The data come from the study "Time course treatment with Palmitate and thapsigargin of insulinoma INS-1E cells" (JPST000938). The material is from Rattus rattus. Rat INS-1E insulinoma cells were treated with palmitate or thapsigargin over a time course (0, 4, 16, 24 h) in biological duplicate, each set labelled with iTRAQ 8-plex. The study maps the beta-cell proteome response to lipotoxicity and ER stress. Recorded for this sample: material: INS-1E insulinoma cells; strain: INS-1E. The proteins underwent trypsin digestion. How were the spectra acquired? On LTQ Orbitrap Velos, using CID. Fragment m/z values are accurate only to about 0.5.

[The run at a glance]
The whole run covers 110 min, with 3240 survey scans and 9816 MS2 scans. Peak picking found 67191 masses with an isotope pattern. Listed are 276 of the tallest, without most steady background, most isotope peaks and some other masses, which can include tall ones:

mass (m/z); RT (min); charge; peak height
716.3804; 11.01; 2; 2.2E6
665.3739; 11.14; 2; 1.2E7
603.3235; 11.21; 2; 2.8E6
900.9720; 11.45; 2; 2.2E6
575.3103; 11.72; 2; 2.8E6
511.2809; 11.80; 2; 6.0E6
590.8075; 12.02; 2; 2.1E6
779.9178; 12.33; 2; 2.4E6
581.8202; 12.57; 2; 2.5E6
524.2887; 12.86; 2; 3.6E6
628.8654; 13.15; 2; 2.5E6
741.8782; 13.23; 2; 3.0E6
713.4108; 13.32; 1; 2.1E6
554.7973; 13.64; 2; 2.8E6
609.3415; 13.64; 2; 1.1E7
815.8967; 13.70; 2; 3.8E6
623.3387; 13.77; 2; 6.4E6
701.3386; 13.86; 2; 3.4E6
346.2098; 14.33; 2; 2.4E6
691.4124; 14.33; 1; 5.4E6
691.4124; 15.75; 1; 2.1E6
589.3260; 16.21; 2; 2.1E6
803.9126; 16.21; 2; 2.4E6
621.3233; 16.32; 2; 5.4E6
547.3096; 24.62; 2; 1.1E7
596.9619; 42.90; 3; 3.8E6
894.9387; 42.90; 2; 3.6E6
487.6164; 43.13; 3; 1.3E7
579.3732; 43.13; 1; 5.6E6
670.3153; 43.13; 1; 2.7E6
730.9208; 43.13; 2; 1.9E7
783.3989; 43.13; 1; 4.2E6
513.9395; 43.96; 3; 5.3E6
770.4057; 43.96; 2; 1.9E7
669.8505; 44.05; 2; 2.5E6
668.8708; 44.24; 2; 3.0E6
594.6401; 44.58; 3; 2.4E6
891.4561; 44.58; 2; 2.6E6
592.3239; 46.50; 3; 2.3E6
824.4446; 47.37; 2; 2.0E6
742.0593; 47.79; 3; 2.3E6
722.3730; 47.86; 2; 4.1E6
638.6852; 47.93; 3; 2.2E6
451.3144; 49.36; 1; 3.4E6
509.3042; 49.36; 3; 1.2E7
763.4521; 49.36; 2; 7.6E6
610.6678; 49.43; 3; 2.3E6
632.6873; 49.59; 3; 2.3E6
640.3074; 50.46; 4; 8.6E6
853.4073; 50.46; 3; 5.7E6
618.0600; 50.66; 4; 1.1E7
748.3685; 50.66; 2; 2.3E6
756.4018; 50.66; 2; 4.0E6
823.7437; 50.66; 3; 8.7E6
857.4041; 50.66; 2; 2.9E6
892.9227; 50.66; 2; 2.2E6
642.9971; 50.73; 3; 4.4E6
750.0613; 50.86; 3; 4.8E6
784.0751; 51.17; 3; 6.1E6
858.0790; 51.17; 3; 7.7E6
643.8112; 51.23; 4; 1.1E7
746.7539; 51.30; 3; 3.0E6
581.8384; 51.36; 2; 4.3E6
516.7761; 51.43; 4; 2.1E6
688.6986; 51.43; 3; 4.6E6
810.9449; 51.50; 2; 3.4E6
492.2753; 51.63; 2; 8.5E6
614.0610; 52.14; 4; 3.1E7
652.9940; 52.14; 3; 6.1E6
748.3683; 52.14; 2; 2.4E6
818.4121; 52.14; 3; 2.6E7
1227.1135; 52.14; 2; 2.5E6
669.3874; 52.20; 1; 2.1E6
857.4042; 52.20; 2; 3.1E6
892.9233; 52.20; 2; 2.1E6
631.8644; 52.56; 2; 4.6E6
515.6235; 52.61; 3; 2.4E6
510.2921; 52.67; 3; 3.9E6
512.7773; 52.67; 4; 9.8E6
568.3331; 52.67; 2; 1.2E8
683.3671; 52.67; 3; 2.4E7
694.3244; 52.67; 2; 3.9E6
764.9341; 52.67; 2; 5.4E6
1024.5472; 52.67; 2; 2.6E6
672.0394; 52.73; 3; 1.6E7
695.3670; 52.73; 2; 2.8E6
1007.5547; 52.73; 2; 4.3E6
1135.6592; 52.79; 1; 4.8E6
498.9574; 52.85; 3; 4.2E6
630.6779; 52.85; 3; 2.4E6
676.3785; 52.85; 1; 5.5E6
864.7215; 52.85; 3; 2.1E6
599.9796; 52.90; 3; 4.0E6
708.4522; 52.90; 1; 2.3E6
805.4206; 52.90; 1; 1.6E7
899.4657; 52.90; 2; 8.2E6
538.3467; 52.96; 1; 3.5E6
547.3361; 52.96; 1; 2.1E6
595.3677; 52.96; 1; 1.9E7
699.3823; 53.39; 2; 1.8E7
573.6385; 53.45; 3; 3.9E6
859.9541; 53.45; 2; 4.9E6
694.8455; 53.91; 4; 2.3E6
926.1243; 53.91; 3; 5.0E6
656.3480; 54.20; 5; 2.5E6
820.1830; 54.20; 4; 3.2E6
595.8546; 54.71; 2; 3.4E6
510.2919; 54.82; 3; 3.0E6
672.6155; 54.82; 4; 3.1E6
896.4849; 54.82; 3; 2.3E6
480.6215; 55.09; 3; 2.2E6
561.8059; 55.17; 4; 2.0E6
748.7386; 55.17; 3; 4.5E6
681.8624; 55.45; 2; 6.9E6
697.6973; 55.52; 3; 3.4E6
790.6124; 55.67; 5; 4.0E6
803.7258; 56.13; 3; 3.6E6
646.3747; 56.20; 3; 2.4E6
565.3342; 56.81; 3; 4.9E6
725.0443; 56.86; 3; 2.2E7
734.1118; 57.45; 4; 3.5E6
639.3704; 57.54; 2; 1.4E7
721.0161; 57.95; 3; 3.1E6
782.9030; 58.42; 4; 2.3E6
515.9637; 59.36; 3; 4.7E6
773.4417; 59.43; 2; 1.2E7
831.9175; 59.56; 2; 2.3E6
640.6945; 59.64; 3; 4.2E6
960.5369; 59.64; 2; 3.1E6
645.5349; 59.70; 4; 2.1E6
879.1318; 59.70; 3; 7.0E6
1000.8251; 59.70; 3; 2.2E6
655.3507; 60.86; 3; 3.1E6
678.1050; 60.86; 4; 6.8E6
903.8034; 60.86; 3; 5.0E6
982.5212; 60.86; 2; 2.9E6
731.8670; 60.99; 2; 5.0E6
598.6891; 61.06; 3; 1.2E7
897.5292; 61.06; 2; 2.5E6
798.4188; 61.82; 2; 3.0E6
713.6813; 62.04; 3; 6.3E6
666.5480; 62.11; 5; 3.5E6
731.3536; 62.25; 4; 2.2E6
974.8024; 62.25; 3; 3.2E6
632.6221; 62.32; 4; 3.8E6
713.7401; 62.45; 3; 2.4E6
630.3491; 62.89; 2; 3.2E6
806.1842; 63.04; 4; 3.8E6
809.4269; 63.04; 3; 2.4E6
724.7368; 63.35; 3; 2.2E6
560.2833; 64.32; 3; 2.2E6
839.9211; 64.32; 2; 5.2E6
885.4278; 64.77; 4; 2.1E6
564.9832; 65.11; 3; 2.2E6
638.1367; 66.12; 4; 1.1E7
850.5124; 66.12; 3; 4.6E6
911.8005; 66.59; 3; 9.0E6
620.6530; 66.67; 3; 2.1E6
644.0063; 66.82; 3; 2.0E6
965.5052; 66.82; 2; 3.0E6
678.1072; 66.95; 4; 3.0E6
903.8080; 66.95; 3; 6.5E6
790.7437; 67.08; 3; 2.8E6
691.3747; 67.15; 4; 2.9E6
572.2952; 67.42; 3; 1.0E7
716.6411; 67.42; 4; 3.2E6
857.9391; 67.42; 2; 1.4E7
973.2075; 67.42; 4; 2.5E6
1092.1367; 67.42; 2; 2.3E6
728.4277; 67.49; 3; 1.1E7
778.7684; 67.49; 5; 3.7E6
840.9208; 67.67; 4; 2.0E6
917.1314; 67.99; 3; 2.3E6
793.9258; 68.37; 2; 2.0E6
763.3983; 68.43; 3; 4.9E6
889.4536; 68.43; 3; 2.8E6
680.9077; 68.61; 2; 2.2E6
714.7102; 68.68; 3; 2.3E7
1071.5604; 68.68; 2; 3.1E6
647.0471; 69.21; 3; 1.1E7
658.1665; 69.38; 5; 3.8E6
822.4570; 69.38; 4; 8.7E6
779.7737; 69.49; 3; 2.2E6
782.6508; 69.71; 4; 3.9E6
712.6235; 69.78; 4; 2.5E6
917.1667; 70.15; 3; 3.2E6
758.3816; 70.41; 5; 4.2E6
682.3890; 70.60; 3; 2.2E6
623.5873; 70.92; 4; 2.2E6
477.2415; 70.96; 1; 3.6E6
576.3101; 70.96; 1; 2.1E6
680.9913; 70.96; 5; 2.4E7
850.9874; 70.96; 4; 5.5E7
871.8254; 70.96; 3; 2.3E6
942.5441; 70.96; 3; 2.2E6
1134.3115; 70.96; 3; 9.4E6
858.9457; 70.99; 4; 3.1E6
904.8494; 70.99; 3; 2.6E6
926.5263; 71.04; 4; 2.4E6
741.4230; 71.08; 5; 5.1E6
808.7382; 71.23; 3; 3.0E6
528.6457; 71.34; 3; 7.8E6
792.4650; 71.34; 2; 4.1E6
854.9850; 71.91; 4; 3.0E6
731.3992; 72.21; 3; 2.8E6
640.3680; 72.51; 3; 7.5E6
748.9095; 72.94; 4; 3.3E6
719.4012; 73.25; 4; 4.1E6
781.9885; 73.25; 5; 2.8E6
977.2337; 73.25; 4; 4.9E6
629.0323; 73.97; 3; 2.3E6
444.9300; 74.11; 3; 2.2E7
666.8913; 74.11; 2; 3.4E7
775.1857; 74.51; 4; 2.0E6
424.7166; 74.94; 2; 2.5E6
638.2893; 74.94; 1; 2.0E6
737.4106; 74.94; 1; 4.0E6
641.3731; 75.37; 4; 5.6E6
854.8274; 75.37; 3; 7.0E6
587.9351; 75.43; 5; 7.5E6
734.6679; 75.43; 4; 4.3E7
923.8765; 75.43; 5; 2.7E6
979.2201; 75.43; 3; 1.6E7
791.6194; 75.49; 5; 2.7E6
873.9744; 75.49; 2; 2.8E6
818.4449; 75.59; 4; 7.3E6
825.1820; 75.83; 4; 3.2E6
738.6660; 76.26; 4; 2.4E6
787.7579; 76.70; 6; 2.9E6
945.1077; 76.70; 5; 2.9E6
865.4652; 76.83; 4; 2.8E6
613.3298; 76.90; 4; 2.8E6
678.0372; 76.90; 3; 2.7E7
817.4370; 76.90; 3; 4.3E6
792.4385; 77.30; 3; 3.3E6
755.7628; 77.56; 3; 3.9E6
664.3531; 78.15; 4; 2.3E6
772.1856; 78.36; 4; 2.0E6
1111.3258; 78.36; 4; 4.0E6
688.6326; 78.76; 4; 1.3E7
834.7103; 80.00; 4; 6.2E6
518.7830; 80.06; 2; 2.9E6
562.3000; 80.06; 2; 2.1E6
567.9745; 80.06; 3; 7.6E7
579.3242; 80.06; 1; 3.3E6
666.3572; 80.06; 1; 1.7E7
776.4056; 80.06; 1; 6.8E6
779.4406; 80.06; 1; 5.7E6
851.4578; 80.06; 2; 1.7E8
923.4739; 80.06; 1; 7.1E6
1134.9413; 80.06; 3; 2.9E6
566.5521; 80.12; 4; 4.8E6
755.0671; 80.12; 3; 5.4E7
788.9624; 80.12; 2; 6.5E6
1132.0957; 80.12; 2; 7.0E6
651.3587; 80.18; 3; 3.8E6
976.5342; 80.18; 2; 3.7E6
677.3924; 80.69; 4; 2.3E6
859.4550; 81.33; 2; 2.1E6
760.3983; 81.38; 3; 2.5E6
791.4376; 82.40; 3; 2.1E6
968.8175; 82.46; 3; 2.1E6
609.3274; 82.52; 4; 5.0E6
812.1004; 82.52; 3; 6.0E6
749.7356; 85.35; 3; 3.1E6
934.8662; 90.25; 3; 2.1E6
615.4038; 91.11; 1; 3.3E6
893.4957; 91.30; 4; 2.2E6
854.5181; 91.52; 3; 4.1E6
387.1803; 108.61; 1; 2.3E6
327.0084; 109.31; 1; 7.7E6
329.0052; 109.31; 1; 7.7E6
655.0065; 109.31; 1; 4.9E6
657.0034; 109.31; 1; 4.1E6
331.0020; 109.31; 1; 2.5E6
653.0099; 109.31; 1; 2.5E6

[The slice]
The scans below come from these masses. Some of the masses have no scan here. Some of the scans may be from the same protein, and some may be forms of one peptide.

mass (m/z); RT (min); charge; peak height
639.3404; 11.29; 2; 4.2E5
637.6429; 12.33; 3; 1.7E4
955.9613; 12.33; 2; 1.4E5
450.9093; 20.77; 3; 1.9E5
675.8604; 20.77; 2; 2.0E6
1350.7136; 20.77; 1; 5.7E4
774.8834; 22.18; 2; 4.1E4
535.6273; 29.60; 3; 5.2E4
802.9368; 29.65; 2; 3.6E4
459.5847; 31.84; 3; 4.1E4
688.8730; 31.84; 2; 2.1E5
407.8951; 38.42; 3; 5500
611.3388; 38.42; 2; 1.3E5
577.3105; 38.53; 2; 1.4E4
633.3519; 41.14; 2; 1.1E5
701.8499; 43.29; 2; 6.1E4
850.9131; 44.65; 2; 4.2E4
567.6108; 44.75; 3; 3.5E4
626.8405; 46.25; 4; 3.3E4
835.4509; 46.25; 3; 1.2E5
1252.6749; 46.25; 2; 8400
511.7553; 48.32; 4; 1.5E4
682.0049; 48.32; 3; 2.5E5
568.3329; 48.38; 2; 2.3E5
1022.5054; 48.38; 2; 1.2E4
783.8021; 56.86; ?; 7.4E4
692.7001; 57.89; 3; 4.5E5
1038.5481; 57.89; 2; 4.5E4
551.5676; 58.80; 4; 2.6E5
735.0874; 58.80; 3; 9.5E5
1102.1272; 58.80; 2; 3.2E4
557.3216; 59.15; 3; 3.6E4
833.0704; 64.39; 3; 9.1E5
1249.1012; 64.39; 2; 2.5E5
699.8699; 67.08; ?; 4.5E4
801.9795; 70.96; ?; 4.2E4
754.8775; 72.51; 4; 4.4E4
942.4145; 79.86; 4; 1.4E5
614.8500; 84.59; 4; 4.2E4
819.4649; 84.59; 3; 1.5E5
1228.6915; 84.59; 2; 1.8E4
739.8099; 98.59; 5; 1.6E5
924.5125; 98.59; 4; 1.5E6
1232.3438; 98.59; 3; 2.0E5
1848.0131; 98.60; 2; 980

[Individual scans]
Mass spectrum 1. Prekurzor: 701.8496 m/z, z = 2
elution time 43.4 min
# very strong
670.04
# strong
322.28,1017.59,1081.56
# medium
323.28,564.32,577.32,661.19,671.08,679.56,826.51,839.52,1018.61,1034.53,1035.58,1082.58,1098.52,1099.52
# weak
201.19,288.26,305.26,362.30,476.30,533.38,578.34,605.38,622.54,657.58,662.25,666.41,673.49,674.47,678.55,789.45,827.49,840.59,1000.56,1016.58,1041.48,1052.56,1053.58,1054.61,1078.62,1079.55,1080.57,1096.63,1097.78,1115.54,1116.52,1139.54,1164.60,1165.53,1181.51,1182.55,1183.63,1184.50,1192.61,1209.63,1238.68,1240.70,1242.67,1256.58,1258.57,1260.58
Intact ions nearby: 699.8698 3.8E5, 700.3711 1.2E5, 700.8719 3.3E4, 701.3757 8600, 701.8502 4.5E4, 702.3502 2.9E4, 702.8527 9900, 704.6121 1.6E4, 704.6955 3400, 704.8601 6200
Matched peaks:
- 322.28: y2 +FR
- 1041.48: y8
- 362.30: b1 +[+304.2054]-G
- 476.30: b2 +N
- 605.38: b3 +E
- 1081.56: b7
- 305.26: y2-NH3
- 679.56: y5-H2O
- 577.32: a3
- 1053.58: a7
- 1082.58: b7 iso1
Candidates, best first:
1. [+304.2054]-GNETM[+15.9949]LDFR: 95%
Source protein: Transcription initiation factor TFIID subunit 5 (Taf5, A6JHP4, Rattus norvegicus)

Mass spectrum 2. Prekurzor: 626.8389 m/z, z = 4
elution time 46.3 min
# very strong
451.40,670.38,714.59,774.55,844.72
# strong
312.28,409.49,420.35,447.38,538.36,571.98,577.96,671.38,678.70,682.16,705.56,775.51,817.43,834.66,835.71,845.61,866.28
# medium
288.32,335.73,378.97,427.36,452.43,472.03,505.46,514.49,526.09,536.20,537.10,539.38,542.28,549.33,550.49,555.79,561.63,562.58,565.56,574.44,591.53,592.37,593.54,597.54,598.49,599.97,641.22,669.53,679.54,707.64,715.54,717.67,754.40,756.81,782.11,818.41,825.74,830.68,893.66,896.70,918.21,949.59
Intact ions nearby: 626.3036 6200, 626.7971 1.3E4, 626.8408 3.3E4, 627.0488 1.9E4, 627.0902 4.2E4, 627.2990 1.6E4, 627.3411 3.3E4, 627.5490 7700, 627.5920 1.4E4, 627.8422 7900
Matched peaks:
- 451.40: y1 +K[+304.2054]
- 538.36: y2 +S
- 893.66: y7
- 682.16: y12++
- 717.67: y13++ +A
- 782.11: y14++ +E
- 817.43: y15++ +A
- 866.28: y16++ +P
- 447.38: b2 +[+304.2054]-AA
- 774.55: b5 +PTE
- 452.43: y1 iso1
- 539.38: y2 iso1
- 775.51: b5 iso1
Candidates, best first:
1. [+304.2054]-AAPTEPAEAPEATAAGGVASK[+304.2054]: 90%
Source protein: Triokinase/FMN cyclase (Tkfc, Q4KLZ6, Rattus norvegicus)

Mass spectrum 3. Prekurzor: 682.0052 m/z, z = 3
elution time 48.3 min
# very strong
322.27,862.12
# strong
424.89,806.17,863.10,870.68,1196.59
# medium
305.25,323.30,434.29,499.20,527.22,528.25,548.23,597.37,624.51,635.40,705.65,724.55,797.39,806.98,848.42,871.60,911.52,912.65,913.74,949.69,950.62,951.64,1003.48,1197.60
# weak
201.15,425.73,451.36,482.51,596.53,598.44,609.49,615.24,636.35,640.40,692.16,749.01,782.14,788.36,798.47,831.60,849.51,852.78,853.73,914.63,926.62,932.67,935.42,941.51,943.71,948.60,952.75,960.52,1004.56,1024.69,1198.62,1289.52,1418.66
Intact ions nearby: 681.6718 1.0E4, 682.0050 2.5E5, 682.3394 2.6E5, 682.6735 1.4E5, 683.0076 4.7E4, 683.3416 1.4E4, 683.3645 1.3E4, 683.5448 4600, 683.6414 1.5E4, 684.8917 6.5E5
Matched peaks:
- 322.27: y2 +FR
- 451.36: y3 +E
- 548.23: y4 +P
- 635.40: y5 +S
- 848.42: y7 +GR
- 424.89: y7++
- 482.51: y8++ +D
- 624.51: y11++ +NIG
- 724.55: y13++ +AE
- 806.17: y14++ +Y
- 434.29: b1 +[+304.2054]-E
- 597.37: b2 +Y
- 911.52: b5 +AEN
- 1024.69: b6 +I
- 1196.59: b8 +GD
- 749.01: b11++ +GRS
- 862.12: b13++ +PE
- 935.42: b14++ +F
- 305.25: y2-NH3
- 1003.48: y9-NH3
- 926.62: b14-H2O++
- 640.40: a3
- 797.39: b4 or b12++
- 598.44: b2 iso1
- 636.35: y5 iso1
- 849.51: y7 iso1
- 1004.56: y9-NH3 iso1
- 1197.60: b8 iso1
Candidates, best first:
1. [+304.2054]-EYAENIGDGRSPEFR: 99%
Source protein: Beta-catenin-like protein 1 (Ctnnbl1, Q4V8K2, Rattus norvegicus)

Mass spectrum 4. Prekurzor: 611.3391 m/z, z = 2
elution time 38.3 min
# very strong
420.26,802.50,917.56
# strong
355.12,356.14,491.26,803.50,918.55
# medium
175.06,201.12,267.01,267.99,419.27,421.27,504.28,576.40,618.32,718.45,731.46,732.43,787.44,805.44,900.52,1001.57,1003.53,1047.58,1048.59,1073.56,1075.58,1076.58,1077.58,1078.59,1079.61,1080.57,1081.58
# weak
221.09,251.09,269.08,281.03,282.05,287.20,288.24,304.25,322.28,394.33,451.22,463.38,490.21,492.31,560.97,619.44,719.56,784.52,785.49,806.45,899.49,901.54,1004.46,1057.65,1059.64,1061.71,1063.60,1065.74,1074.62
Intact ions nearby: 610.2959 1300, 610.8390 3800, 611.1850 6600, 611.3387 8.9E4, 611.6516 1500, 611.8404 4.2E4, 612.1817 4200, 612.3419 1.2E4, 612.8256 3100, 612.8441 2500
Matched peaks:
- 175.06: y1 +R
- 304.25: y2 +E
- 504.28: y4 +SL
- 618.32: y5 +N
- 731.46: y6 +I
- 802.50: y7 +A
- 420.26: b1 +[+304.2054]-D
- 491.26: b2 +A
- 718.45: b4 +IN
- 805.44: b5 +S
- 1047.58: b7 +LE
- 287.20: y2-NH3
- 784.52: y7-H2O
- 787.44: b5-H2O
- 900.52: b6-H2O
- 463.38: a2
- 576.40: a3
- 421.27: b1 iso1
- 492.31: b2 iso1
- 619.44: y5 iso1
- 719.56: b4 iso1
- 732.43: y6 iso1
- 803.50: y7 iso1
- 806.45: b5 iso1
- 1048.59: b7 iso1
Candidates, best first:
1. [+304.2054]-DAINSLER: 99%
Source protein: Lysine-specific demethylase 5B (Kdm5b, A0A0G2K3N6, Rattus norvegicus)

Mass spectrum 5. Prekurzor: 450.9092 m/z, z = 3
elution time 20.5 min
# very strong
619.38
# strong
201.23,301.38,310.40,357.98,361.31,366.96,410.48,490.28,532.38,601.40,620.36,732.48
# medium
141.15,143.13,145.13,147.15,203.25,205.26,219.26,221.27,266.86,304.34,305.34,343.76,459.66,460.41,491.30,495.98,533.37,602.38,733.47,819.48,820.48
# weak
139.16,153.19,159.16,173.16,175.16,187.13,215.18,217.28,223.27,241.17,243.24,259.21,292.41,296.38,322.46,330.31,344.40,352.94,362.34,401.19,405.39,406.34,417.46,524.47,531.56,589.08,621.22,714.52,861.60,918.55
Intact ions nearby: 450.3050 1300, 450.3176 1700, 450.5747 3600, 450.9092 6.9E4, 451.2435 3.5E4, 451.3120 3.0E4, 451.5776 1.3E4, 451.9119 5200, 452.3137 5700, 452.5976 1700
Matched peaks:
- 175.16: y1 +R
- 304.34: y2 +E
- 361.31: y3 +G
- 490.28: y4 +E
- 619.38: y5 +E
- 819.48: y7 +SI
- 410.48: y7++
- 918.55: y8 +V
- 459.66: y8++
- 532.38: b2 +[+304.2054]-QV
- 861.60: b5 +SIE
- 495.98: b6++ +E
- 524.47: b7++ +G
- 601.40: b3-H2O
- 405.39: a1
- 310.40: y5++ or b3++
- 357.98: b4-H2O++ or y6-H2O++
- 366.96: b4++ or y6++
- 732.48: b4 or y6
- 362.34: y3 iso1
- 491.30: y4 iso1
- 533.37: b2 iso1
- 620.36: y5 iso1
- 820.48: y7 iso1
Candidates, best first:
1. [+304.2054]-QVSIEEGER: 99%
Source protein: Ras-related protein Rab-6A (Rab6a, Q9WVB1, Rattus norvegicus)

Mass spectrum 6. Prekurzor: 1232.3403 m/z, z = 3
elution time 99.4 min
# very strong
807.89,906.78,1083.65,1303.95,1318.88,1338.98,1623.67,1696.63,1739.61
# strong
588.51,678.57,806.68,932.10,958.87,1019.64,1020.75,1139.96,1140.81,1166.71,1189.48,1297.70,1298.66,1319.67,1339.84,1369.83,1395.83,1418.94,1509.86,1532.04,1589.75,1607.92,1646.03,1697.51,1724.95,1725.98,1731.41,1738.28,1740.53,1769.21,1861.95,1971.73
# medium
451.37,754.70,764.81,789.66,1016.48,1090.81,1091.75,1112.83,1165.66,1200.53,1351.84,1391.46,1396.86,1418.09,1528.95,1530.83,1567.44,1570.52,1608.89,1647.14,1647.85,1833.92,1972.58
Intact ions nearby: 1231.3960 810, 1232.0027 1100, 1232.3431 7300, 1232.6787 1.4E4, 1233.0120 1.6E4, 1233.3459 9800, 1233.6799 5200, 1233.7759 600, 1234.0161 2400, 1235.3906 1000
Matched peaks:
- 451.37: y1 +K[+304.2054]
- 678.57: y3 +NL
- 906.78: y5 +VE
- 1019.64: y6 +I
- 1090.81: y7 +A
- 1318.88: y9 +VE
- 1418.09: y10 +V
- 1530.83: y11 +L
- 1646.03: y12 +D
- 1833.92: y14 +ST
- 806.68: b5
- 1297.70: b10
- 1724.95: b15
- 1861.95: b16 +H
- 1139.96: b20++
- 1189.48: b21++ +V
- 1338.98: b24++ +VEA
- 789.66: y4-H2O
- 588.51: b3-H2O
- 1607.92: b14-H2O
- 1020.75: y6 iso1
- 1608.89: b14-H2O iso1
- 1647.14: y12 iso1
- 1725.98: b15 iso1
Candidates, best first:
1. [+304.2054]-TLSSLSTSTDAASVVHSTDLVVEAIVENLK[+304.2054]: 90%
Source protein: Hydroxyacyl-coenzyme A dehydrogenase, mitochondrial (Hadh, Q9WVK7, Rattus norvegicus)

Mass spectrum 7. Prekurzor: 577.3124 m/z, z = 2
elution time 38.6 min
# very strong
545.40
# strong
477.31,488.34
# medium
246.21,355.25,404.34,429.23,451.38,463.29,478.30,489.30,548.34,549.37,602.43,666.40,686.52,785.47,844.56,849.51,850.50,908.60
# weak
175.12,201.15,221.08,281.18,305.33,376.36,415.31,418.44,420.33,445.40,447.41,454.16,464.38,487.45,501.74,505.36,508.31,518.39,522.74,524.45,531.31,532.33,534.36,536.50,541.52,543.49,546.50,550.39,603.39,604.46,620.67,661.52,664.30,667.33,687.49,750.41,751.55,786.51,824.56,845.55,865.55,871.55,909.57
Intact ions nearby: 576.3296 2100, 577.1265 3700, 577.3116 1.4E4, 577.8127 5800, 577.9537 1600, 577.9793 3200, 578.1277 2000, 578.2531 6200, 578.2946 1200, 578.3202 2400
Matched peaks:
- 175.12: y1 +R
- 246.21: y2 +A
- 488.34: y4 +LE
- 750.41: y6 +M[+15.9949]D
- 404.34: b1 +[+304.2054]-V
- 666.40: b3 +M[+15.9949]D
- 908.60: b5 +LE
- 376.36: a1
- 667.33: b3 iso1
- 909.57: b5 iso1
Candidates, best first:
1. [+304.2054]-VM[+15.9949]DLEAR: 90%
Source protein: NHL repeat containing 2 (Nhlrc2, A0ABK0M4I3, Rattus norvegicus)

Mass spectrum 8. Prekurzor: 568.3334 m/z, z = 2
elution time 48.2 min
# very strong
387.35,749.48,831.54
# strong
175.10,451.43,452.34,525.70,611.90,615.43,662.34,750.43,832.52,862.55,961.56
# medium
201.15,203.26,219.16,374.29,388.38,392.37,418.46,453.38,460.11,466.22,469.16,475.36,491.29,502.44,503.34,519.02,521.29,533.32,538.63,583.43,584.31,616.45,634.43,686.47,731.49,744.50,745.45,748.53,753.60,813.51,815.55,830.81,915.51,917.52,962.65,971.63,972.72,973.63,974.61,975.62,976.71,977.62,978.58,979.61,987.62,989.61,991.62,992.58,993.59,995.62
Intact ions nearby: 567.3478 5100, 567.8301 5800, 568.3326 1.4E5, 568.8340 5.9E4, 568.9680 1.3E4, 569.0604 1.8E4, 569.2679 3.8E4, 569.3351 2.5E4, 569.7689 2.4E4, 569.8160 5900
Matched peaks:
- 175.10: y1 +R
- 387.35: y3 +IV
- 502.44: y4 +D
- 615.43: y5 +L
- 744.50: y6 +E
- 392.37: b1 +[+304.2054]-S
- 521.29: b2 +E
- 634.43: b3 +L
- 749.48: b4 +D
- 862.55: b5 +I
- 961.56: b6 +V
- 731.49: b4-H2O
- 388.38: y3 iso1
- 745.45: y6 iso1
- 750.43: b4 iso1
- 962.65: b6 iso1
Candidates, best first:
1. [+304.2054]-SELDIVR: 99%
Source protein: Target of myb1 like 2 membrane trafficking protein (Tom1l2, A0A8I5ZP70, Rattus norvegicus)

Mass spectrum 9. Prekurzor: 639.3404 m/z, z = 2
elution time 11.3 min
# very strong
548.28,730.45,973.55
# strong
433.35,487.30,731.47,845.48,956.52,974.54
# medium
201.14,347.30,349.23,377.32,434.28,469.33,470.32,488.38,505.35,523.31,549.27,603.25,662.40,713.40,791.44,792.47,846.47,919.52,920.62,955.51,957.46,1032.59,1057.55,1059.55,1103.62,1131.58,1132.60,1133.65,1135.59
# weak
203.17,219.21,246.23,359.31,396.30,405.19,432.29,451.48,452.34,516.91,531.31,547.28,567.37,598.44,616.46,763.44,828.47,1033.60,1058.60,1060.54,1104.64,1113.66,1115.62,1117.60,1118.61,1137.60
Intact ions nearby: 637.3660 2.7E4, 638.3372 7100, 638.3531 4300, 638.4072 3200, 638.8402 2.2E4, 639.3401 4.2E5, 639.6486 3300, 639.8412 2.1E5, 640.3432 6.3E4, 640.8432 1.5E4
Matched peaks:
- 246.23: y2 +AR
- 359.31: y3 +L
- 487.30: y4 +Q
- 616.46: y5 +E
- 730.45: y6 +N
- 845.48: y7 +D
- 433.35: b1 +[+304.2054]-Q
- 548.28: b2 +D
- 662.40: b3 +N
- 791.44: b4 +E
- 919.52: b5 +Q
- 1032.59: b6 +L
- 1103.62: b7 +A
- 469.33: y4-H2O
- 598.44: y5-H2O
- 713.40: y6-NH3
- 828.47: y7-NH3
- 531.31: b2-NH3
- 763.44: a4
- 434.28: b1 iso1
- 488.38: y4 iso1
- 549.27: b2 iso1
- 731.47: y6 iso1
- 792.47: b4 iso1
- 846.47: y7 iso1
- 920.62: b5 iso1
- 1033.60: b6 iso1
- 1104.64: b7 iso1
Candidates, best first:
1. [+304.2054]-QDNEQLAR: 99%
Source protein: Brefeldin A-inhibited guanine nucleotide-exchange protein 1 (Arfgef1, D4A631, Rattus norvegicus) (or a close relative)

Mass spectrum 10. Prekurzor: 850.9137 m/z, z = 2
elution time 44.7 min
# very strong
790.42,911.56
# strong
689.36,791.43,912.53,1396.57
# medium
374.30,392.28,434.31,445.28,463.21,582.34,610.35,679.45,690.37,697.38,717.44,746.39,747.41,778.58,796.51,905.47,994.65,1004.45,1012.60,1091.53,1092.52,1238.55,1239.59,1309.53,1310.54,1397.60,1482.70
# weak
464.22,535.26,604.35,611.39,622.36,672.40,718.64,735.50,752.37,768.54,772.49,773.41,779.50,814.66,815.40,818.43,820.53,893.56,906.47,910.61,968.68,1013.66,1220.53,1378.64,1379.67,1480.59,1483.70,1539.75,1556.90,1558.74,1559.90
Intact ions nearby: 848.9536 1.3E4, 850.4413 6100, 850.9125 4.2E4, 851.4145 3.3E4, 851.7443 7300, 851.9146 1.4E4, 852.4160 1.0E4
Matched peaks:
- 463.21: y3 +QC[+57.0215]R
- 689.36: y5 +PE
- 790.42: y6 +T
- 905.47: y7 +D
- 1004.45: y8 +V
- 1091.53: y9 +S
- 1238.55: y10 +F
- 1309.53: y11 +A
- 392.28: b1 +[+304.2054]-S
- 610.35: b3 +AF
- 697.38: b4 +S
- 796.51: b5 +V
- 911.56: b6 +D
- 1012.60: b7 +T
- 672.40: y5-NH3
- 772.49: y6-H2O
- 773.41: y6-NH3
- 1220.53: y10-H2O
- 679.45: b4-H2O
- 778.58: b5-H2O
- 893.56: b6-H2O
- 994.65: b7-H2O
- 582.34: a3
- 768.54: a5
- 464.22: y3 iso1
- 611.39: b3 iso1
- 690.37: y5 iso1
- 791.43: y6 iso1
- 906.47: y7 iso1
- 912.53: b6 iso1
- 1013.66: b7 iso1
- 1092.52: y9 iso1
- 1239.59: y10 iso1
- 1310.54: y11 iso1
Candidates, best first:
1. [+304.2054]-SAFSVDTPEQC[+57.0215]R: 99%
Source protein: Gem-associated protein 5 (Gemin5, D3ZGD0, Rattus norvegicus)

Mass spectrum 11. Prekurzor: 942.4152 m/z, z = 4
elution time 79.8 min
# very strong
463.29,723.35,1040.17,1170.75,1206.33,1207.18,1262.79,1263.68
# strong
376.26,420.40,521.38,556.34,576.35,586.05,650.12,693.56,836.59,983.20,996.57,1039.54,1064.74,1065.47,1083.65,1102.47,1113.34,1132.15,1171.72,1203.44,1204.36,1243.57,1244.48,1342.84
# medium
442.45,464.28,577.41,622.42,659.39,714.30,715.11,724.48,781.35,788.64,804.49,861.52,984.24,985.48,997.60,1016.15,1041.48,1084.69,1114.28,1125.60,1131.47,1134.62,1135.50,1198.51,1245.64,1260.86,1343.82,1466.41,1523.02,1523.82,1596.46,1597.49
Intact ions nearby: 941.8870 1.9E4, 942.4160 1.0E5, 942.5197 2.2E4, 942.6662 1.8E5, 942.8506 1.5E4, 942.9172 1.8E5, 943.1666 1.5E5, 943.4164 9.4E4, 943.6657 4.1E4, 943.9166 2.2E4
Matched peaks:
- 376.26: y3 +SNR
- 463.29: y4 +S
- 576.35: y5 +L
- 723.35: y6 +M[+15.9949]
- 996.57: y8 +C[+57.0215]L
- 1083.65: y9 +S
- 1243.57: y10 +C[+57.0215]
- 622.42: y10++
- 442.45: b1 +[+304.2054]-H
- 556.34: b2 +N
- 1041.48: b7
- 521.38: b7++
- 586.05: b8++ +E
- 650.12: b9++ +Q
- 861.52: b12++ +EMM[+31.9898]
- 983.20: b14++ +EN
- 1039.54: b15++ +L
- 1113.34: b16++ +F
- 1206.33: b18++ +DA
- 1262.79: b19++ +L
- 1342.84: b20++ +C[+57.0215]
- 1466.41: b22++ +SC[+57.0215]
- 1523.02: b23++ +L
- 1596.46: b24++ +M[+15.9949]
- 714.30: b10++ or y12++
- 836.59: y7 or y14-H2O++
- 1170.75: b17++ or y19++
- 464.28: y4 iso1
- 577.41: y5 iso1
- 724.48: y6 iso1
- 997.60: y8 iso1
- 1084.69: y9 iso1
- 1244.48: y10 iso1
Candidates, best first:
1. [+304.2054]-HNPSTAEEQEMM[+31.9898]ENLFDALC[+57.0215]SC[+57.0215]LM[+15.9949]LSSNR: 50%
2. [+304.2054]-HNPSTAEEQEM[+31.9898]MENLFDALC[+57.0215]SC[+57.0215]LM[+15.9949]LSSNR: 35%
The doubt is over which residue is modified.
Source protein: Beta-catenin-like protein 1 (Ctnnbl1, Q4V8K2, Rattus norvegicus)

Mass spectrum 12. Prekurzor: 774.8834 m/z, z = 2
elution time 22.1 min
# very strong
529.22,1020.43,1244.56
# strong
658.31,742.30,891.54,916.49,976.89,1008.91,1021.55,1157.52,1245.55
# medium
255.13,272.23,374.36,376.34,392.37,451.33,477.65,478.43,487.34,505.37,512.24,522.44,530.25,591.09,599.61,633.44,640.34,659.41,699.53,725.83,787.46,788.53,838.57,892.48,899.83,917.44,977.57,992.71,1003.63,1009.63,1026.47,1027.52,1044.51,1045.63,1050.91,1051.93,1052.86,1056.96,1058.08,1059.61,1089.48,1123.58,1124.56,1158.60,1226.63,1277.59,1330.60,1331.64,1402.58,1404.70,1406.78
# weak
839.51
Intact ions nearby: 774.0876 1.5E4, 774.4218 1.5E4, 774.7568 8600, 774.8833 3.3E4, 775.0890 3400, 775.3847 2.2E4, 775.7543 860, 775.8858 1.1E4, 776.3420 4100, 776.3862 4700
Matched peaks:
- 272.23: y2 +PR
- 529.22: y4 +PC[+57.0215]
- 658.31: y5 +E
- 787.46: y6 +E
- 916.49: y7 +E
- 1044.51: y8 +Q
- 1157.52: y9 +L
- 392.37: b1 +[+304.2054]-S
- 505.37: b2 +L
- 633.44: b3 +Q
- 891.54: b5 +EE
- 1020.43: b6 +E
- 1277.59: b8 +PC[+57.0215]
- 255.13: y2-NH3
- 512.24: y4-NH3
- 640.34: y5-H2O
- 1026.47: y8-H2O
- 1027.52: y8-NH3
- 487.34: b2-H2O
- 1003.63: b6-NH3
- 530.25: y4 iso1
- 659.41: y5 iso1
- 788.53: y6 iso1
- 892.48: b5 iso1
- 917.44: y7 iso1
- 1021.55: b6 iso1
- 1045.63: y8 iso1
- 1158.60: y9 iso1
Candidates, best first:
1. [+304.2054]-SLQEEEPC[+57.0215]PR: 99%
Source protein: Muskelin (Mkln1, Q99PV3, Rattus norvegicus)

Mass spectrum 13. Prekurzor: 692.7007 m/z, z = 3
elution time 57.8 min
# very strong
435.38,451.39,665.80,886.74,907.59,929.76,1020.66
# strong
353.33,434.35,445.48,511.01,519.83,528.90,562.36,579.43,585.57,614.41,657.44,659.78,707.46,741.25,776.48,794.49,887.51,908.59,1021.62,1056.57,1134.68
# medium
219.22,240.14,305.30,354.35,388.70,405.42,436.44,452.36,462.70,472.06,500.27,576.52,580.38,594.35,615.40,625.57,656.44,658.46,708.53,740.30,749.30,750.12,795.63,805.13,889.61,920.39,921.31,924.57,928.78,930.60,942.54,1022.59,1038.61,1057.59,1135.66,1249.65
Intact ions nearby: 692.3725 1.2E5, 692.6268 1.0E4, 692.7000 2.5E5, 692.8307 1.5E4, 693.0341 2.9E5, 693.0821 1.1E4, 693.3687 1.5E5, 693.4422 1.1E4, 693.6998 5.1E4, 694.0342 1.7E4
Matched peaks:
- 451.39: y1 +K[+304.2054]
- 579.43: y2 +Q
- 942.54: y5 +DM[+15.9949]T
- 472.06: y5++
- 1056.57: y6 +N
- 528.90: y6++
- 585.57: y7++ +L
- 434.35: b1 +[+304.2054]-E
- 594.35: b2 +C[+57.0215]
- 707.46: b3 +L
- 794.49: b4 +S
- 907.59: b5 +L
- 1020.66: b6 +L
- 511.01: b6++
- 1134.68: b7 +N
- 1249.65: b8 +D
- 625.57: b8++
- 924.57: y5-H2O
- 1038.61: y6-H2O
- 776.48: b4-H2O
- 889.61: b5-H2O
- 452.36: y1 iso1
- 580.38: y2 iso1
- 708.53: b3 iso1
- 795.63: b4 iso1
- 908.59: b5 iso1
- 1021.62: b6 iso1
- 1057.59: y6 iso1
- 1135.66: b7 iso1
Candidates, best first:
1. [+304.2054]-EC[+57.0215]LSLLNDM[+15.9949]TQK[+304.2054]: 99%
Source protein: Nucleoporin NDC1 (Ndc1, Q6AXN4, Rattus norvegicus)

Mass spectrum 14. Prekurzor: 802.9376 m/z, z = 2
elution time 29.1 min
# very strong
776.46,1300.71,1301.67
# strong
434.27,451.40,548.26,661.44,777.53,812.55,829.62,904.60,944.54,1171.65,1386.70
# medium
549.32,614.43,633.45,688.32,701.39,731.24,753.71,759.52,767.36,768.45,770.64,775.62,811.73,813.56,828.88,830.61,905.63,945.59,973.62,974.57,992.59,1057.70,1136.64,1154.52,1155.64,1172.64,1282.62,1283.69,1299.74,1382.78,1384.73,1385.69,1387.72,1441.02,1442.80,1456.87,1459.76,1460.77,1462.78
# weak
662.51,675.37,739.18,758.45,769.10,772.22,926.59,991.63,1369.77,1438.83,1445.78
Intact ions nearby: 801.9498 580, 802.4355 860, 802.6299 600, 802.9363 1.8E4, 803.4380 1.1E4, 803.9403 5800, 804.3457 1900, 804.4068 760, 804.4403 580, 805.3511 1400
Matched peaks:
- 451.40: y1 +K[+304.2054]
- 614.43: y2 +Y
- 701.39: y3 +S
- 829.62: y4 +Q
- 944.54: y5 +D
- 1057.70: y6 +I
- 1171.65: y7 +N
- 434.27: b1 +[+304.2054]-E
- 548.26: b2 +N
- 661.44: b3 +I
- 776.46: b4 +D
- 904.60: b5 +Q
- 991.63: b6 +S
- 1154.52: b7 +Y
- 812.55: y4-NH3
- 926.59: y5-H2O
- 758.45: b4-H2O
- 759.52: b4-NH3
- 973.62: b6-H2O
- 1136.64: b7-H2O
- 633.45: a3
- 549.32: b2 iso1
- 662.51: b3 iso1
- 777.53: b4 iso1
- 813.56: y4-NH3 iso1
- 830.61: y4 iso1
- 905.63: b5 iso1
- 945.59: y5 iso1
- 1155.64: b7 iso1
- 1172.64: y7 iso1
Candidates, best first:
1. [+304.2054]-ENIDQSYK[+304.2054]: 99%
Source protein: Dehydrogenase/reductase 7 (Dhrs7, D4A0T8, Rattus norvegicus)

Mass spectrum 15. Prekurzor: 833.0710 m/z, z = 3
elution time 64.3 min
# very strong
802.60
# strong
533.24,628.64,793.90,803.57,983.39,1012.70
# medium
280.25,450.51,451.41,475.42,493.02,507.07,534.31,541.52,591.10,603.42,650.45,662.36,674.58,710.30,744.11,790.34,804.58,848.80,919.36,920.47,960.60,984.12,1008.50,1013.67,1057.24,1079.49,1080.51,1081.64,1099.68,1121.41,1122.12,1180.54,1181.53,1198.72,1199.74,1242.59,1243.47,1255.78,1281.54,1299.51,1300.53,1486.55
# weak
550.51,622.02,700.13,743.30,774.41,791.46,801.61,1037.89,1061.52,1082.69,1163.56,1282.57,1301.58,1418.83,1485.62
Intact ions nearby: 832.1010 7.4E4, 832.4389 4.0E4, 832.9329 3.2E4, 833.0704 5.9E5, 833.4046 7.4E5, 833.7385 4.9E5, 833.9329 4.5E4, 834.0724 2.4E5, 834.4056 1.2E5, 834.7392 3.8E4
Matched peaks:
- 533.24: y4
- 662.36: y5 +E
- 790.34: y6 +Q
- 919.36: y7 +E
- 1079.49: y8 +C[+57.0215]
- 1242.59: y9 +Y
- 622.02: y9++
- 1299.51: y10 +G
- 650.45: y10++
- 1485.62: y12 +SV
- 743.30: y12++
- 848.80: y14++ +PI
- 475.42: b2 +[+304.2054]-GI
- 603.42: b3 +Q
- 674.58: b4 +A
- 802.60: b5 +Q
- 1012.70: b7 +PI
- 507.07: b7++
- 1099.68: b8 +S
- 1198.72: b9 +V
- 1255.78: b10 +G
- 628.64: b10++
- 1418.83: b11 +Y
- 983.39: b15++
- 1121.41: b17++ +FE
- 1281.54: y10-H2O
- 591.10: b9-H2O++
- 1180.54: b18-H2O++
- 534.31: y4 iso1
- 791.46: y6 iso1
- 803.57: b5 iso1
- 920.47: y7 iso1
- 1013.67: b7 iso1
- 1080.51: y8 iso1
- 1199.74: b9 iso1
- 1282.57: y10-H2O iso1
- 1300.53: y10 iso1
Candidates, best first:
1. [+304.2054]-GIQAQPISVGYC[+57.0215]EQEFEHT: 99%
Source protein: Beta-hexosaminidase subunit alpha (Hexa, Q641X3, Rattus norvegicus)

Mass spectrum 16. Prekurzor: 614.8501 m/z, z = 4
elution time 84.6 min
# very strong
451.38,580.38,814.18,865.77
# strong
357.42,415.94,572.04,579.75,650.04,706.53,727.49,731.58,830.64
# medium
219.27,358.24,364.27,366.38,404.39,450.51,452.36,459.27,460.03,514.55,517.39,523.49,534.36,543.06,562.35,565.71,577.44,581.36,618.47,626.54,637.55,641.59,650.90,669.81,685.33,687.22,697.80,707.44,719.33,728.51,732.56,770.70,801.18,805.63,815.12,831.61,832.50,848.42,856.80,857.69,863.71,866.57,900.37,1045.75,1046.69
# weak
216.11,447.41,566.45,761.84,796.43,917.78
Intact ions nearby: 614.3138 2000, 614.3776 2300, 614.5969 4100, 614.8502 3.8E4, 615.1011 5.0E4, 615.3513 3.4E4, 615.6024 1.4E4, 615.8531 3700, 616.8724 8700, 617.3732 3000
Matched peaks:
- 451.38: y1 +K[+304.2054]
- 580.38: y2 +E
- 727.49: y3 +F
- 364.27: y3++
- 543.06: y6++ +NNE
- 650.04: y8++ +DV
- 706.53: y9++ +I
- 770.70: y10++ +Q
- 814.18: y11++ +S
- 863.71: y12++ +V
- 404.39: b1 +[+304.2054]-V
- 517.39: b2 +L
- 618.47: b3 +T
- 731.58: b4 +L
- 366.38: b4++
- 830.64: b5 +V
- 415.94: b5++
- 917.78: b6 +S
- 1045.75: b7 +Q
- 637.55: b9++ +ID
- 687.22: b10++ +V
- 801.18: b12++ +NN
- 865.77: b13++ +E
- 562.35: y2-H2O
- 452.36: y1 iso1
- 581.36: y2 iso1
- 728.51: y3 iso1
- 732.56: b4 iso1
- 831.61: b5 iso1
- 1046.69: b7 iso1
Candidates, best first:
1. [+304.2054]-VLTLVSQIDVNNEFEK[+304.2054]: 99%
Source protein: Nucleoporin 205 (Nup205, A0A8I5ZJ67, Rattus norvegicus)

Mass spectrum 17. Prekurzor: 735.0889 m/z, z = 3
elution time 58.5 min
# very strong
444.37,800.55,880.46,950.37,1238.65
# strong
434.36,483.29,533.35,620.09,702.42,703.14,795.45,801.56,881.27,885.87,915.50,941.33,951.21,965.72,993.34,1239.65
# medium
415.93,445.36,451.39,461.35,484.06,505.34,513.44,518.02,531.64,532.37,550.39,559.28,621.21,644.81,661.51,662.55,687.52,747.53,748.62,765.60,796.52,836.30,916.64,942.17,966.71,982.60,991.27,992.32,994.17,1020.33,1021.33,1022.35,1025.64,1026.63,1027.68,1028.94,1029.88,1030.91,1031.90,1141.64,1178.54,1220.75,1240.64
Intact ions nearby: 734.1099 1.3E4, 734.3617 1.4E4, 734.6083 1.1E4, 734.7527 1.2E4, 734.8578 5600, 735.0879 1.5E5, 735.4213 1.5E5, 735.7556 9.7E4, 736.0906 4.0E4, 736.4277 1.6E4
Matched peaks:
- 444.37: y4
- 559.28: y5 +D
- 687.52: y6 +Q
- 800.55: y7 +L
- 915.50: y8 +D
- 1141.64: y10 +PE
- 1238.65: y11 +P
- 620.09: y11++
- 836.30: y12++ +K[+304.2054]
- 885.87: y13++ +V
- 434.36: b1 +[+304.2054]-E
- 533.35: b2 +V
- 483.29: b3++ +K[+304.2054]
- 702.42: b7++
- 880.46: b10++ +LQD
- 1026.63: y9-H2O
- 1220.75: y11-H2O
- 505.34: a2
- 965.72: b3 or b12++
- 445.36: y4 iso1
- 801.56: y7 iso1
- 916.64: y8 iso1
- 1027.68: y9-H2O iso1
- 1239.65: y11 iso1
Candidates, best first:
1. [+304.2054]-EVK[+304.2054]PPEDLQDLGVR: 99%
Source protein: ATP-binding cassette sub-family C member 8 (Abcc8, Q09429, Rattus norvegicus)

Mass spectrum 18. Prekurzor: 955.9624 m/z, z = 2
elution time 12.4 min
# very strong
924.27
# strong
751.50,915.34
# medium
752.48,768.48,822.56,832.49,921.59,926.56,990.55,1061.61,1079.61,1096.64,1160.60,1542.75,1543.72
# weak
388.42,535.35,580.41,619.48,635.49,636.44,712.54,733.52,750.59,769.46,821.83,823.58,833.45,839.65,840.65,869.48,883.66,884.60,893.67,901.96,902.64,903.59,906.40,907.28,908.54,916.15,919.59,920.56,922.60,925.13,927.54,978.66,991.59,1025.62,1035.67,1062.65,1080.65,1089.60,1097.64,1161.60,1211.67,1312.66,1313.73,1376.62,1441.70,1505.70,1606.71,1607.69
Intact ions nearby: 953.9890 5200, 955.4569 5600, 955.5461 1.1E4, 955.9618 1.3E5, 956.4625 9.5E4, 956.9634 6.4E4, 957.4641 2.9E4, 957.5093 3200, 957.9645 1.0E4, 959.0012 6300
Matched peaks:
- 832.49: y7
- 990.55: y9 +GT
- 1089.60: y10 +V
- 1160.60: y11 +A
- 1376.62: y13 +TD
- 535.35: b2 +[+304.2054]-TE
- 636.44: b3 +T
- 751.50: b4 +D
- 822.56: b5 +A
- 921.59: b6 +V
- 978.66: b7 +G
- 1079.61: b8 +T
- 733.52: b4-H2O
- 1061.61: b8-H2O
- 893.67: a6
- 752.48: b4 iso1
- 823.58: b5 iso1
- 833.45: y7 iso1
- 922.60: b6 iso1
- 991.59: y9 iso1
- 1080.65: b8 iso1
- 1161.60: y11 iso1
Candidates, best first:
1. [+304.2054]-TETDAVGTPQNNGM[+15.9949]R: 99%
Source protein: Rac GTPase-activating protein 1 (Racgap1, B2GV02, Rattus norvegicus)

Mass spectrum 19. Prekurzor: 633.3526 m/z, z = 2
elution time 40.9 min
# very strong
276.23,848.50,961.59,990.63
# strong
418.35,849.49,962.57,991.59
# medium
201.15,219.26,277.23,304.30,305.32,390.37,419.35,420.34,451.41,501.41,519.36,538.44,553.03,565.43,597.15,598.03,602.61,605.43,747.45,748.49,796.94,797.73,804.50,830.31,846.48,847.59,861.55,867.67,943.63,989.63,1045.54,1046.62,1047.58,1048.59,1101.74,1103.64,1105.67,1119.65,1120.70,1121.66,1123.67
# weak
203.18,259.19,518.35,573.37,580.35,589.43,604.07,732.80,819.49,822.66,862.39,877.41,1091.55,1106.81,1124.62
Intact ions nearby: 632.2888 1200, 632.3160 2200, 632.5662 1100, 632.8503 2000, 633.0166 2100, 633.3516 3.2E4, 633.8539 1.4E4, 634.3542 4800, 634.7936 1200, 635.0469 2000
Matched peaks:
- 276.23: y2 +TR
- 518.35: y4 +LE
- 747.45: y6 +DN
- 848.50: y7 +T
- 418.35: b1 +[+304.2054]-L
- 519.36: b2 +T
- 748.49: b4 +DN
- 861.55: b5 +L
- 990.63: b6 +E
- 1091.55: b7 +T
- 259.19: y2-NH3
- 501.41: b2-H2O
- 390.37: a1
- 419.35: b1 iso1
- 849.49: y7 iso1
- 862.39: b5 iso1
- 991.59: b6 iso1
Candidates, best first:
1. [+304.2054]-LTDNLETR: 70%
Source protein: Myelin regulatory factor (Myrf, D4A352, Rattus norvegicus), if the peptide is right

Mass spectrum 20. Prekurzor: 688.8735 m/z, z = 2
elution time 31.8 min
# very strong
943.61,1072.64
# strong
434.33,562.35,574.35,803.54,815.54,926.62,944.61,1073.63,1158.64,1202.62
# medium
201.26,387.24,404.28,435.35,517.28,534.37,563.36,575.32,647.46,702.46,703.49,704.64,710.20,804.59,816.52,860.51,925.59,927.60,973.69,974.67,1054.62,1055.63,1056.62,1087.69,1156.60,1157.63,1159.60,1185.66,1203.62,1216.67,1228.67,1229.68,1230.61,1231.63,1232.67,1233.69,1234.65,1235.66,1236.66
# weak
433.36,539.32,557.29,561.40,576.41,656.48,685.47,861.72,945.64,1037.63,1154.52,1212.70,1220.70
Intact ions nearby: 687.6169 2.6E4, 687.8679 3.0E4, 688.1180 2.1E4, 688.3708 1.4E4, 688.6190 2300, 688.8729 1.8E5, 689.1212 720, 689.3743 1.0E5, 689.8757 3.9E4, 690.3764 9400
Matched peaks:
- 404.28: y3 +NDR
- 517.28: y4 +L
- 574.35: y5 +G
- 702.46: y6 +Q
- 815.54: y7 +L
- 943.61: y8 +Q
- 434.33: b1 +[+304.2054]-E
- 562.35: b2 +Q
- 803.54: b4 +LQ
- 860.51: b5 +G
- 973.69: b6 +L
- 1087.69: b7 +N
- 1202.62: b8 +D
- 387.24: y3-NH3
- 557.29: y5-NH3
- 685.47: y6-NH3
- 925.59: y8-H2O
- 926.62: y8-NH3
- 1185.66: b8-NH3
- 534.37: a2
- 647.46: a3
- 435.35: b1 iso1
- 563.36: b2 iso1
- 575.32: y5 iso1
- 703.49: y6 iso1
- 804.59: b4 iso1
- 816.52: y7 iso1
- 927.60: y8-NH3 iso1
- 944.61: y8 iso1
- 974.67: b6 iso1
- 1203.62: b8 iso1
Candidates, best first:
1. [+304.2054]-EQLQGLNDR: 99%
Source protein: Alpha-internexin (Ina, P23565, Rattus norvegicus) (or a close relative)

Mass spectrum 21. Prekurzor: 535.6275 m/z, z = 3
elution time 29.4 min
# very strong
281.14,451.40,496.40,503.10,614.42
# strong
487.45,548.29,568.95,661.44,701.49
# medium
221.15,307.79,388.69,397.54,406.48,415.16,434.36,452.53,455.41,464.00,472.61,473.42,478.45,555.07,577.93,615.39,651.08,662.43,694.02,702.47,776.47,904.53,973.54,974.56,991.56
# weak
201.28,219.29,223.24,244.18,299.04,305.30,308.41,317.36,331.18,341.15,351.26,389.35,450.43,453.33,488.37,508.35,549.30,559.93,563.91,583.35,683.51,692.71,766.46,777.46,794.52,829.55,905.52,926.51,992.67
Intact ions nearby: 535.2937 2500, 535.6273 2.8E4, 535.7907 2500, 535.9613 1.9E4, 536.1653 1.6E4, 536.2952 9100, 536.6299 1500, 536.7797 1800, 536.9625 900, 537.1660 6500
Same neutral mass as scan 14, in a different charge state and at about the same time. Shared peaks include scan 14's b3, b4, b5, b6, y1, y2, y3 and y4.
Matched peaks:
- 451.40: y1 +K[+304.2054]
- 614.42: y2 +Y
- 307.79: y2++
- 701.49: y3 +S
- 351.26: y3++
- 829.55: y4 +Q
- 415.16: y4++
- 548.29: b2 +[+304.2054]-EN
- 661.44: b3 +I
- 776.47: b4 +D
- 904.53: b5 +Q
- 991.56: b6 +S
- 496.40: b6++
- 683.51: y3-H2O
- 406.48: y4-H2O++
- 926.51: y5-H2O
- 973.54: b6-H2O
- 487.45: b6-H2O++
- 568.95: b7-H2O++
- 434.36: b1 or y1-NH3
- 452.53: y1 iso1
- 549.30: b2 iso1
- 615.39: y2 iso1
- 662.43: b3 iso1
- 702.47: y3 iso1
- 777.46: b4 iso1
- 905.52: b5 iso1
- 992.67: b6 iso1
Candidates, best first:
1. [+304.2054]-ENIDQSYK[+304.2054]: 99%
Source protein: Dehydrogenase/reductase 7 (Dhrs7, D4A0T8, Rattus norvegicus)

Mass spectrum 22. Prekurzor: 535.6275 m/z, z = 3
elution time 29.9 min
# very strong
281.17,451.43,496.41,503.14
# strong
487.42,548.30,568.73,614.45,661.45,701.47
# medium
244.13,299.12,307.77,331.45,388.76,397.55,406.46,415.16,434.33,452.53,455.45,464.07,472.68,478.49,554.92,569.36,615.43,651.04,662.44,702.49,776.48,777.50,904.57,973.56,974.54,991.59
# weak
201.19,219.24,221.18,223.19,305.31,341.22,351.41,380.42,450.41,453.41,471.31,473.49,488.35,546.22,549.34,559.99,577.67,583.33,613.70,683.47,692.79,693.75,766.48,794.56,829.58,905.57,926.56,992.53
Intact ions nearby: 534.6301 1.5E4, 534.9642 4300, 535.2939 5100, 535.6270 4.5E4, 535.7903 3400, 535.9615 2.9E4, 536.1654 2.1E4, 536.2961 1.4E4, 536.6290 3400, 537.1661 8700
Same precursor as scan 21. The peaks in common include scan 21's b6, b6++, y1, y2, y2++, y3, y4 and y4++.
Matched peaks:
- 451.43: y1 +K[+304.2054]
- 614.45: y2 +Y
- 307.77: y2++
- 701.47: y3 +S
- 829.58: y4 +Q
- 415.16: y4++
- 434.33: b1 +[+304.2054]-E
- 548.30: b2 +N
- 661.45: b3 +I
- 776.48: b4 +D
- 388.76: b4++
- 904.57: b5 +Q
- 991.59: b6 +S
- 496.41: b6++
- 683.47: y3-H2O
- 926.56: y5-H2O
- 973.56: b6-H2O
- 487.42: b6-H2O++
- 406.46: y4-H2O++ or a1
- 452.53: y1 iso1
- 549.34: b2 iso1
- 615.43: y2 iso1
- 662.44: b3 iso1
- 702.49: y3 iso1
- 777.50: b4 iso1
- 905.57: b5 iso1
- 992.53: b6 iso1
Candidates, best first:
1. [+304.2054]-ENIDQSYK[+304.2054]: 99%
Source protein: Dehydrogenase/reductase 7 (Dhrs7, D4A0T8, Rattus norvegicus)

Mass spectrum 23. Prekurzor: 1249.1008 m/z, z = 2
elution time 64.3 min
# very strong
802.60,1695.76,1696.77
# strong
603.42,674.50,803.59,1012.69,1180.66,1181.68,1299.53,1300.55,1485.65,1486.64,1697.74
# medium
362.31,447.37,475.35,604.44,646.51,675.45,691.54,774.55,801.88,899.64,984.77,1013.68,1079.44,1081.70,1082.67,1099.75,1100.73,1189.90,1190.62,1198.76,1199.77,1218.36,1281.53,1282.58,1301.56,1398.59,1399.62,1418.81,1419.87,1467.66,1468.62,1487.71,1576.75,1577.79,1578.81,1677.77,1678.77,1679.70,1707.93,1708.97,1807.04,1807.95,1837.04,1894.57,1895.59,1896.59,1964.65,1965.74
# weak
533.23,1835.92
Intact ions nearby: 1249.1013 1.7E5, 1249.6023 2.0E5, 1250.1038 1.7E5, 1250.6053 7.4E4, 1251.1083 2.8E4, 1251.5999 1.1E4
Same neutral mass as scan 15, at another charge and at about the same time. Recurring here: that scan's b7, b8, b9, b11, y4, y8, y10 and y12.
Matched peaks:
- 533.23: y4
- 1079.44: y8
- 1299.53: y10 +GY
- 1398.59: y11 +V
- 1485.65: y12 +S
- 1695.76: y14 +PI
- 362.31: b1 +[+304.2054]-G
- 475.35: b2 +I
- 603.42: b3 +Q
- 674.50: b4 +A
- 802.60: b5 +Q
- 899.64: b6 +P
- 1012.69: b7 +I
- 1099.75: b8 +S
- 1198.76: b9 +V
- 1418.81: b11 +GY
- 1707.93: b13 +C[+57.0215]E
- 1835.92: b14 +Q
- 1189.90: b18++
- 1281.53: y10-H2O
- 1467.66: y12-H2O
- 1468.62: y12-NH3
- 1677.77: y14-H2O
- 1081.70: b8-H2O
- 447.37: a2
- 646.51: a4
- 774.55: a5
- 984.77: a7
- 1807.95: a14
- 1180.66: b9-H2O or b18-H2O++
- 604.44: b3 iso1
- 675.45: b4 iso1
- 803.59: b5 iso1
- 1013.68: b7 iso1
- 1100.73: b8 iso1
- 1199.77: b9 iso1
- 1300.55: y10 iso1
- 1399.62: y11 iso1
- 1419.87: b11 iso1
- 1486.64: y12 iso1
- 1696.77: y14 iso1
- 1708.97: b13 iso1
- 1837.04: b14 iso1
Candidates, best first:
1. [+304.2054]-GIQAQPISVGYC[+57.0215]EQEFEHT: 99%
Source protein: Beta-hexosaminidase subunit alpha (Hexa, Q641X3, Rattus norvegicus)

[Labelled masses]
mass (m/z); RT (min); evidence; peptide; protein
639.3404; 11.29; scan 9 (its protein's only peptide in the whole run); [+304.2054]-QDNEQLAR; Arfgef1 (or a close relative) (rests on one peptide)
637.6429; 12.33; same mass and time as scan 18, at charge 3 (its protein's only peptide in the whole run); [+304.2054]-TETDAVGTPQNNGM[+15.9949]R; Racgap1 (rests on one peptide)
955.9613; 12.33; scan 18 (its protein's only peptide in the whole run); [+304.2054]-TETDAVGTPQNNGM[+15.9949]R; Racgap1 (rests on one peptide)
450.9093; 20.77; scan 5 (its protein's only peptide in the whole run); [+304.2054]-QVSIEEGER; Rab6a (rests on one peptide)
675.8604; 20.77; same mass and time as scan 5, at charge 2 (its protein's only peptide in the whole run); [+304.2054]-QVSIEEGER; Rab6a (rests on one peptide)
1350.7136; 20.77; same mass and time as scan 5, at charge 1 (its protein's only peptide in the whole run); [+304.2054]-QVSIEEGER; Rab6a (rests on one peptide)
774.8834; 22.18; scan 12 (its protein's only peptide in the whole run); [+304.2054]-SLQEEEPC[+57.0215]PR; Mkln1 (rests on one peptide)
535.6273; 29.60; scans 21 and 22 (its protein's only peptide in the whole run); [+304.2054]-ENIDQSYK[+304.2054]; Dhrs7 (rests on one peptide)
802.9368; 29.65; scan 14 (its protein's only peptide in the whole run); [+304.2054]-ENIDQSYK[+304.2054]; Dhrs7 (rests on one peptide)
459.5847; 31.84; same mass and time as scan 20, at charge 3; [+304.2054]-EQLQGLNDR; Ina (or a close relative)
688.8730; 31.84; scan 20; [+304.2054]-EQLQGLNDR; Ina (or a close relative)
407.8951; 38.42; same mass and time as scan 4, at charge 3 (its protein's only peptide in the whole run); [+304.2054]-DAINSLER; Kdm5b (rests on one peptide)
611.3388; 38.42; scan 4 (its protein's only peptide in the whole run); [+304.2054]-DAINSLER; Kdm5b (rests on one peptide)
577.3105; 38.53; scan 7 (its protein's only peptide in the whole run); [+304.2054]-VM[+15.9949]DLEAR; Nhlrc2 (rests on one peptide)
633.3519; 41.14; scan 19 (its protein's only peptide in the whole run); [+304.2054]-LTDNLETR (uncertain); Myrf, if the peptide is right (rests on one peptide)
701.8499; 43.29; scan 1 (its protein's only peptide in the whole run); [+304.2054]-GNETM[+15.9949]LDFR; Taf5 (rests on one peptide)
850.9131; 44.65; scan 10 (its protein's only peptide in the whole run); [+304.2054]-SAFSVDTPEQC[+57.0215]R; Gemin5 (rests on one peptide)
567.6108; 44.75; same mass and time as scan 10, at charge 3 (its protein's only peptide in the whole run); [+304.2054]-SAFSVDTPEQC[+57.0215]R; Gemin5 (rests on one peptide)
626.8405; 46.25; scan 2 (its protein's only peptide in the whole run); [+304.2054]-AAPTEPAEAPEATAAGGVASK[+304.2054]; Tkfc (rests on one peptide)
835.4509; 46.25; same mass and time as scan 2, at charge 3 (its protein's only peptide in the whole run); [+304.2054]-AAPTEPAEAPEATAAGGVASK[+304.2054]; Tkfc (rests on one peptide)
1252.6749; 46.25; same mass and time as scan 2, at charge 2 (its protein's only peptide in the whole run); [+304.2054]-AAPTEPAEAPEATAAGGVASK[+304.2054]; Tkfc (rests on one peptide)
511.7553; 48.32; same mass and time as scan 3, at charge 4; [+304.2054]-EYAENIGDGRSPEFR; Ctnnbl1
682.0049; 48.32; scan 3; [+304.2054]-EYAENIGDGRSPEFR; Ctnnbl1
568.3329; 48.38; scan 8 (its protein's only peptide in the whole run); [+304.2054]-SELDIVR; Tom1l2 (rests on one peptide)
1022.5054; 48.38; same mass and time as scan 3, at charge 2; [+304.2054]-EYAENIGDGRSPEFR; Ctnnbl1
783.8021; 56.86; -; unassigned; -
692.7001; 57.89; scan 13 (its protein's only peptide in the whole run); [+304.2054]-EC[+57.0215]LSLLNDM[+15.9949]TQK[+304.2054]; Ndc1 (rests on one peptide)
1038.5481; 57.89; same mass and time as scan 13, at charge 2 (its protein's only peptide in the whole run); [+304.2054]-EC[+57.0215]LSLLNDM[+15.9949]TQK[+304.2054]; Ndc1 (rests on one peptide)
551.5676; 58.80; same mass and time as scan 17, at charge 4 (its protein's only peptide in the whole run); [+304.2054]-EVK[+304.2054]PPEDLQDLGVR; Abcc8 (rests on one peptide)
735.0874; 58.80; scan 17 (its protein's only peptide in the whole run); [+304.2054]-EVK[+304.2054]PPEDLQDLGVR; Abcc8 (rests on one peptide)
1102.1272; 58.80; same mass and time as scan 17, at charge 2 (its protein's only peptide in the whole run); [+304.2054]-EVK[+304.2054]PPEDLQDLGVR; Abcc8 (rests on one peptide)
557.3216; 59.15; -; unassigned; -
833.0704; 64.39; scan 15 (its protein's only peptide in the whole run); [+304.2054]-GIQAQPISVGYC[+57.0215]EQEFEHT; Hexa (rests on one peptide)
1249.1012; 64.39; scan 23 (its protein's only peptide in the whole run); [+304.2054]-GIQAQPISVGYC[+57.0215]EQEFEHT; Hexa (rests on one peptide)
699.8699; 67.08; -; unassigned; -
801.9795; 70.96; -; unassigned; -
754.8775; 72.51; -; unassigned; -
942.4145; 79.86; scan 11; [+304.2054]-HNPSTAEEQEMM[+31.9898]ENLFDALC[+57.0215]SC[+57.0215]LM[+15.9949]LSSNR (site uncertain); Ctnnbl1
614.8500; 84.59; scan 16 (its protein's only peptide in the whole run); [+304.2054]-VLTLVSQIDVNNEFEK[+304.2054]; Nup205 (rests on one peptide)
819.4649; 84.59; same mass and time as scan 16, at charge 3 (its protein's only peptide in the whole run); [+304.2054]-VLTLVSQIDVNNEFEK[+304.2054]; Nup205 (rests on one peptide)
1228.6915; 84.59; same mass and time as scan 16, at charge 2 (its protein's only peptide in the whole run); [+304.2054]-VLTLVSQIDVNNEFEK[+304.2054]; Nup205 (rests on one peptide)
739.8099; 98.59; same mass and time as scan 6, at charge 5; [+304.2054]-TLSSLSTSTDAASVVHSTDLVVEAIVENLK[+304.2054]; Hadh
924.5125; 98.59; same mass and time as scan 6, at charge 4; [+304.2054]-TLSSLSTSTDAASVVHSTDLVVEAIVENLK[+304.2054]; Hadh
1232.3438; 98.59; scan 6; [+304.2054]-TLSSLSTSTDAASVVHSTDLVVEAIVENLK[+304.2054]; Hadh
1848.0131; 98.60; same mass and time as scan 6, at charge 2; [+304.2054]-TLSSLSTSTDAASVVHSTDLVVEAIVENLK[+304.2054]; Hadh

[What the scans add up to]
- Scans 3 and 11: 2 peptides of Beta-catenin-like protein 1 (Ctnnbl1, Q4V8K2, Rattus norvegicus). These scans cover residues 299-327 and 535-549 of its 563 residues.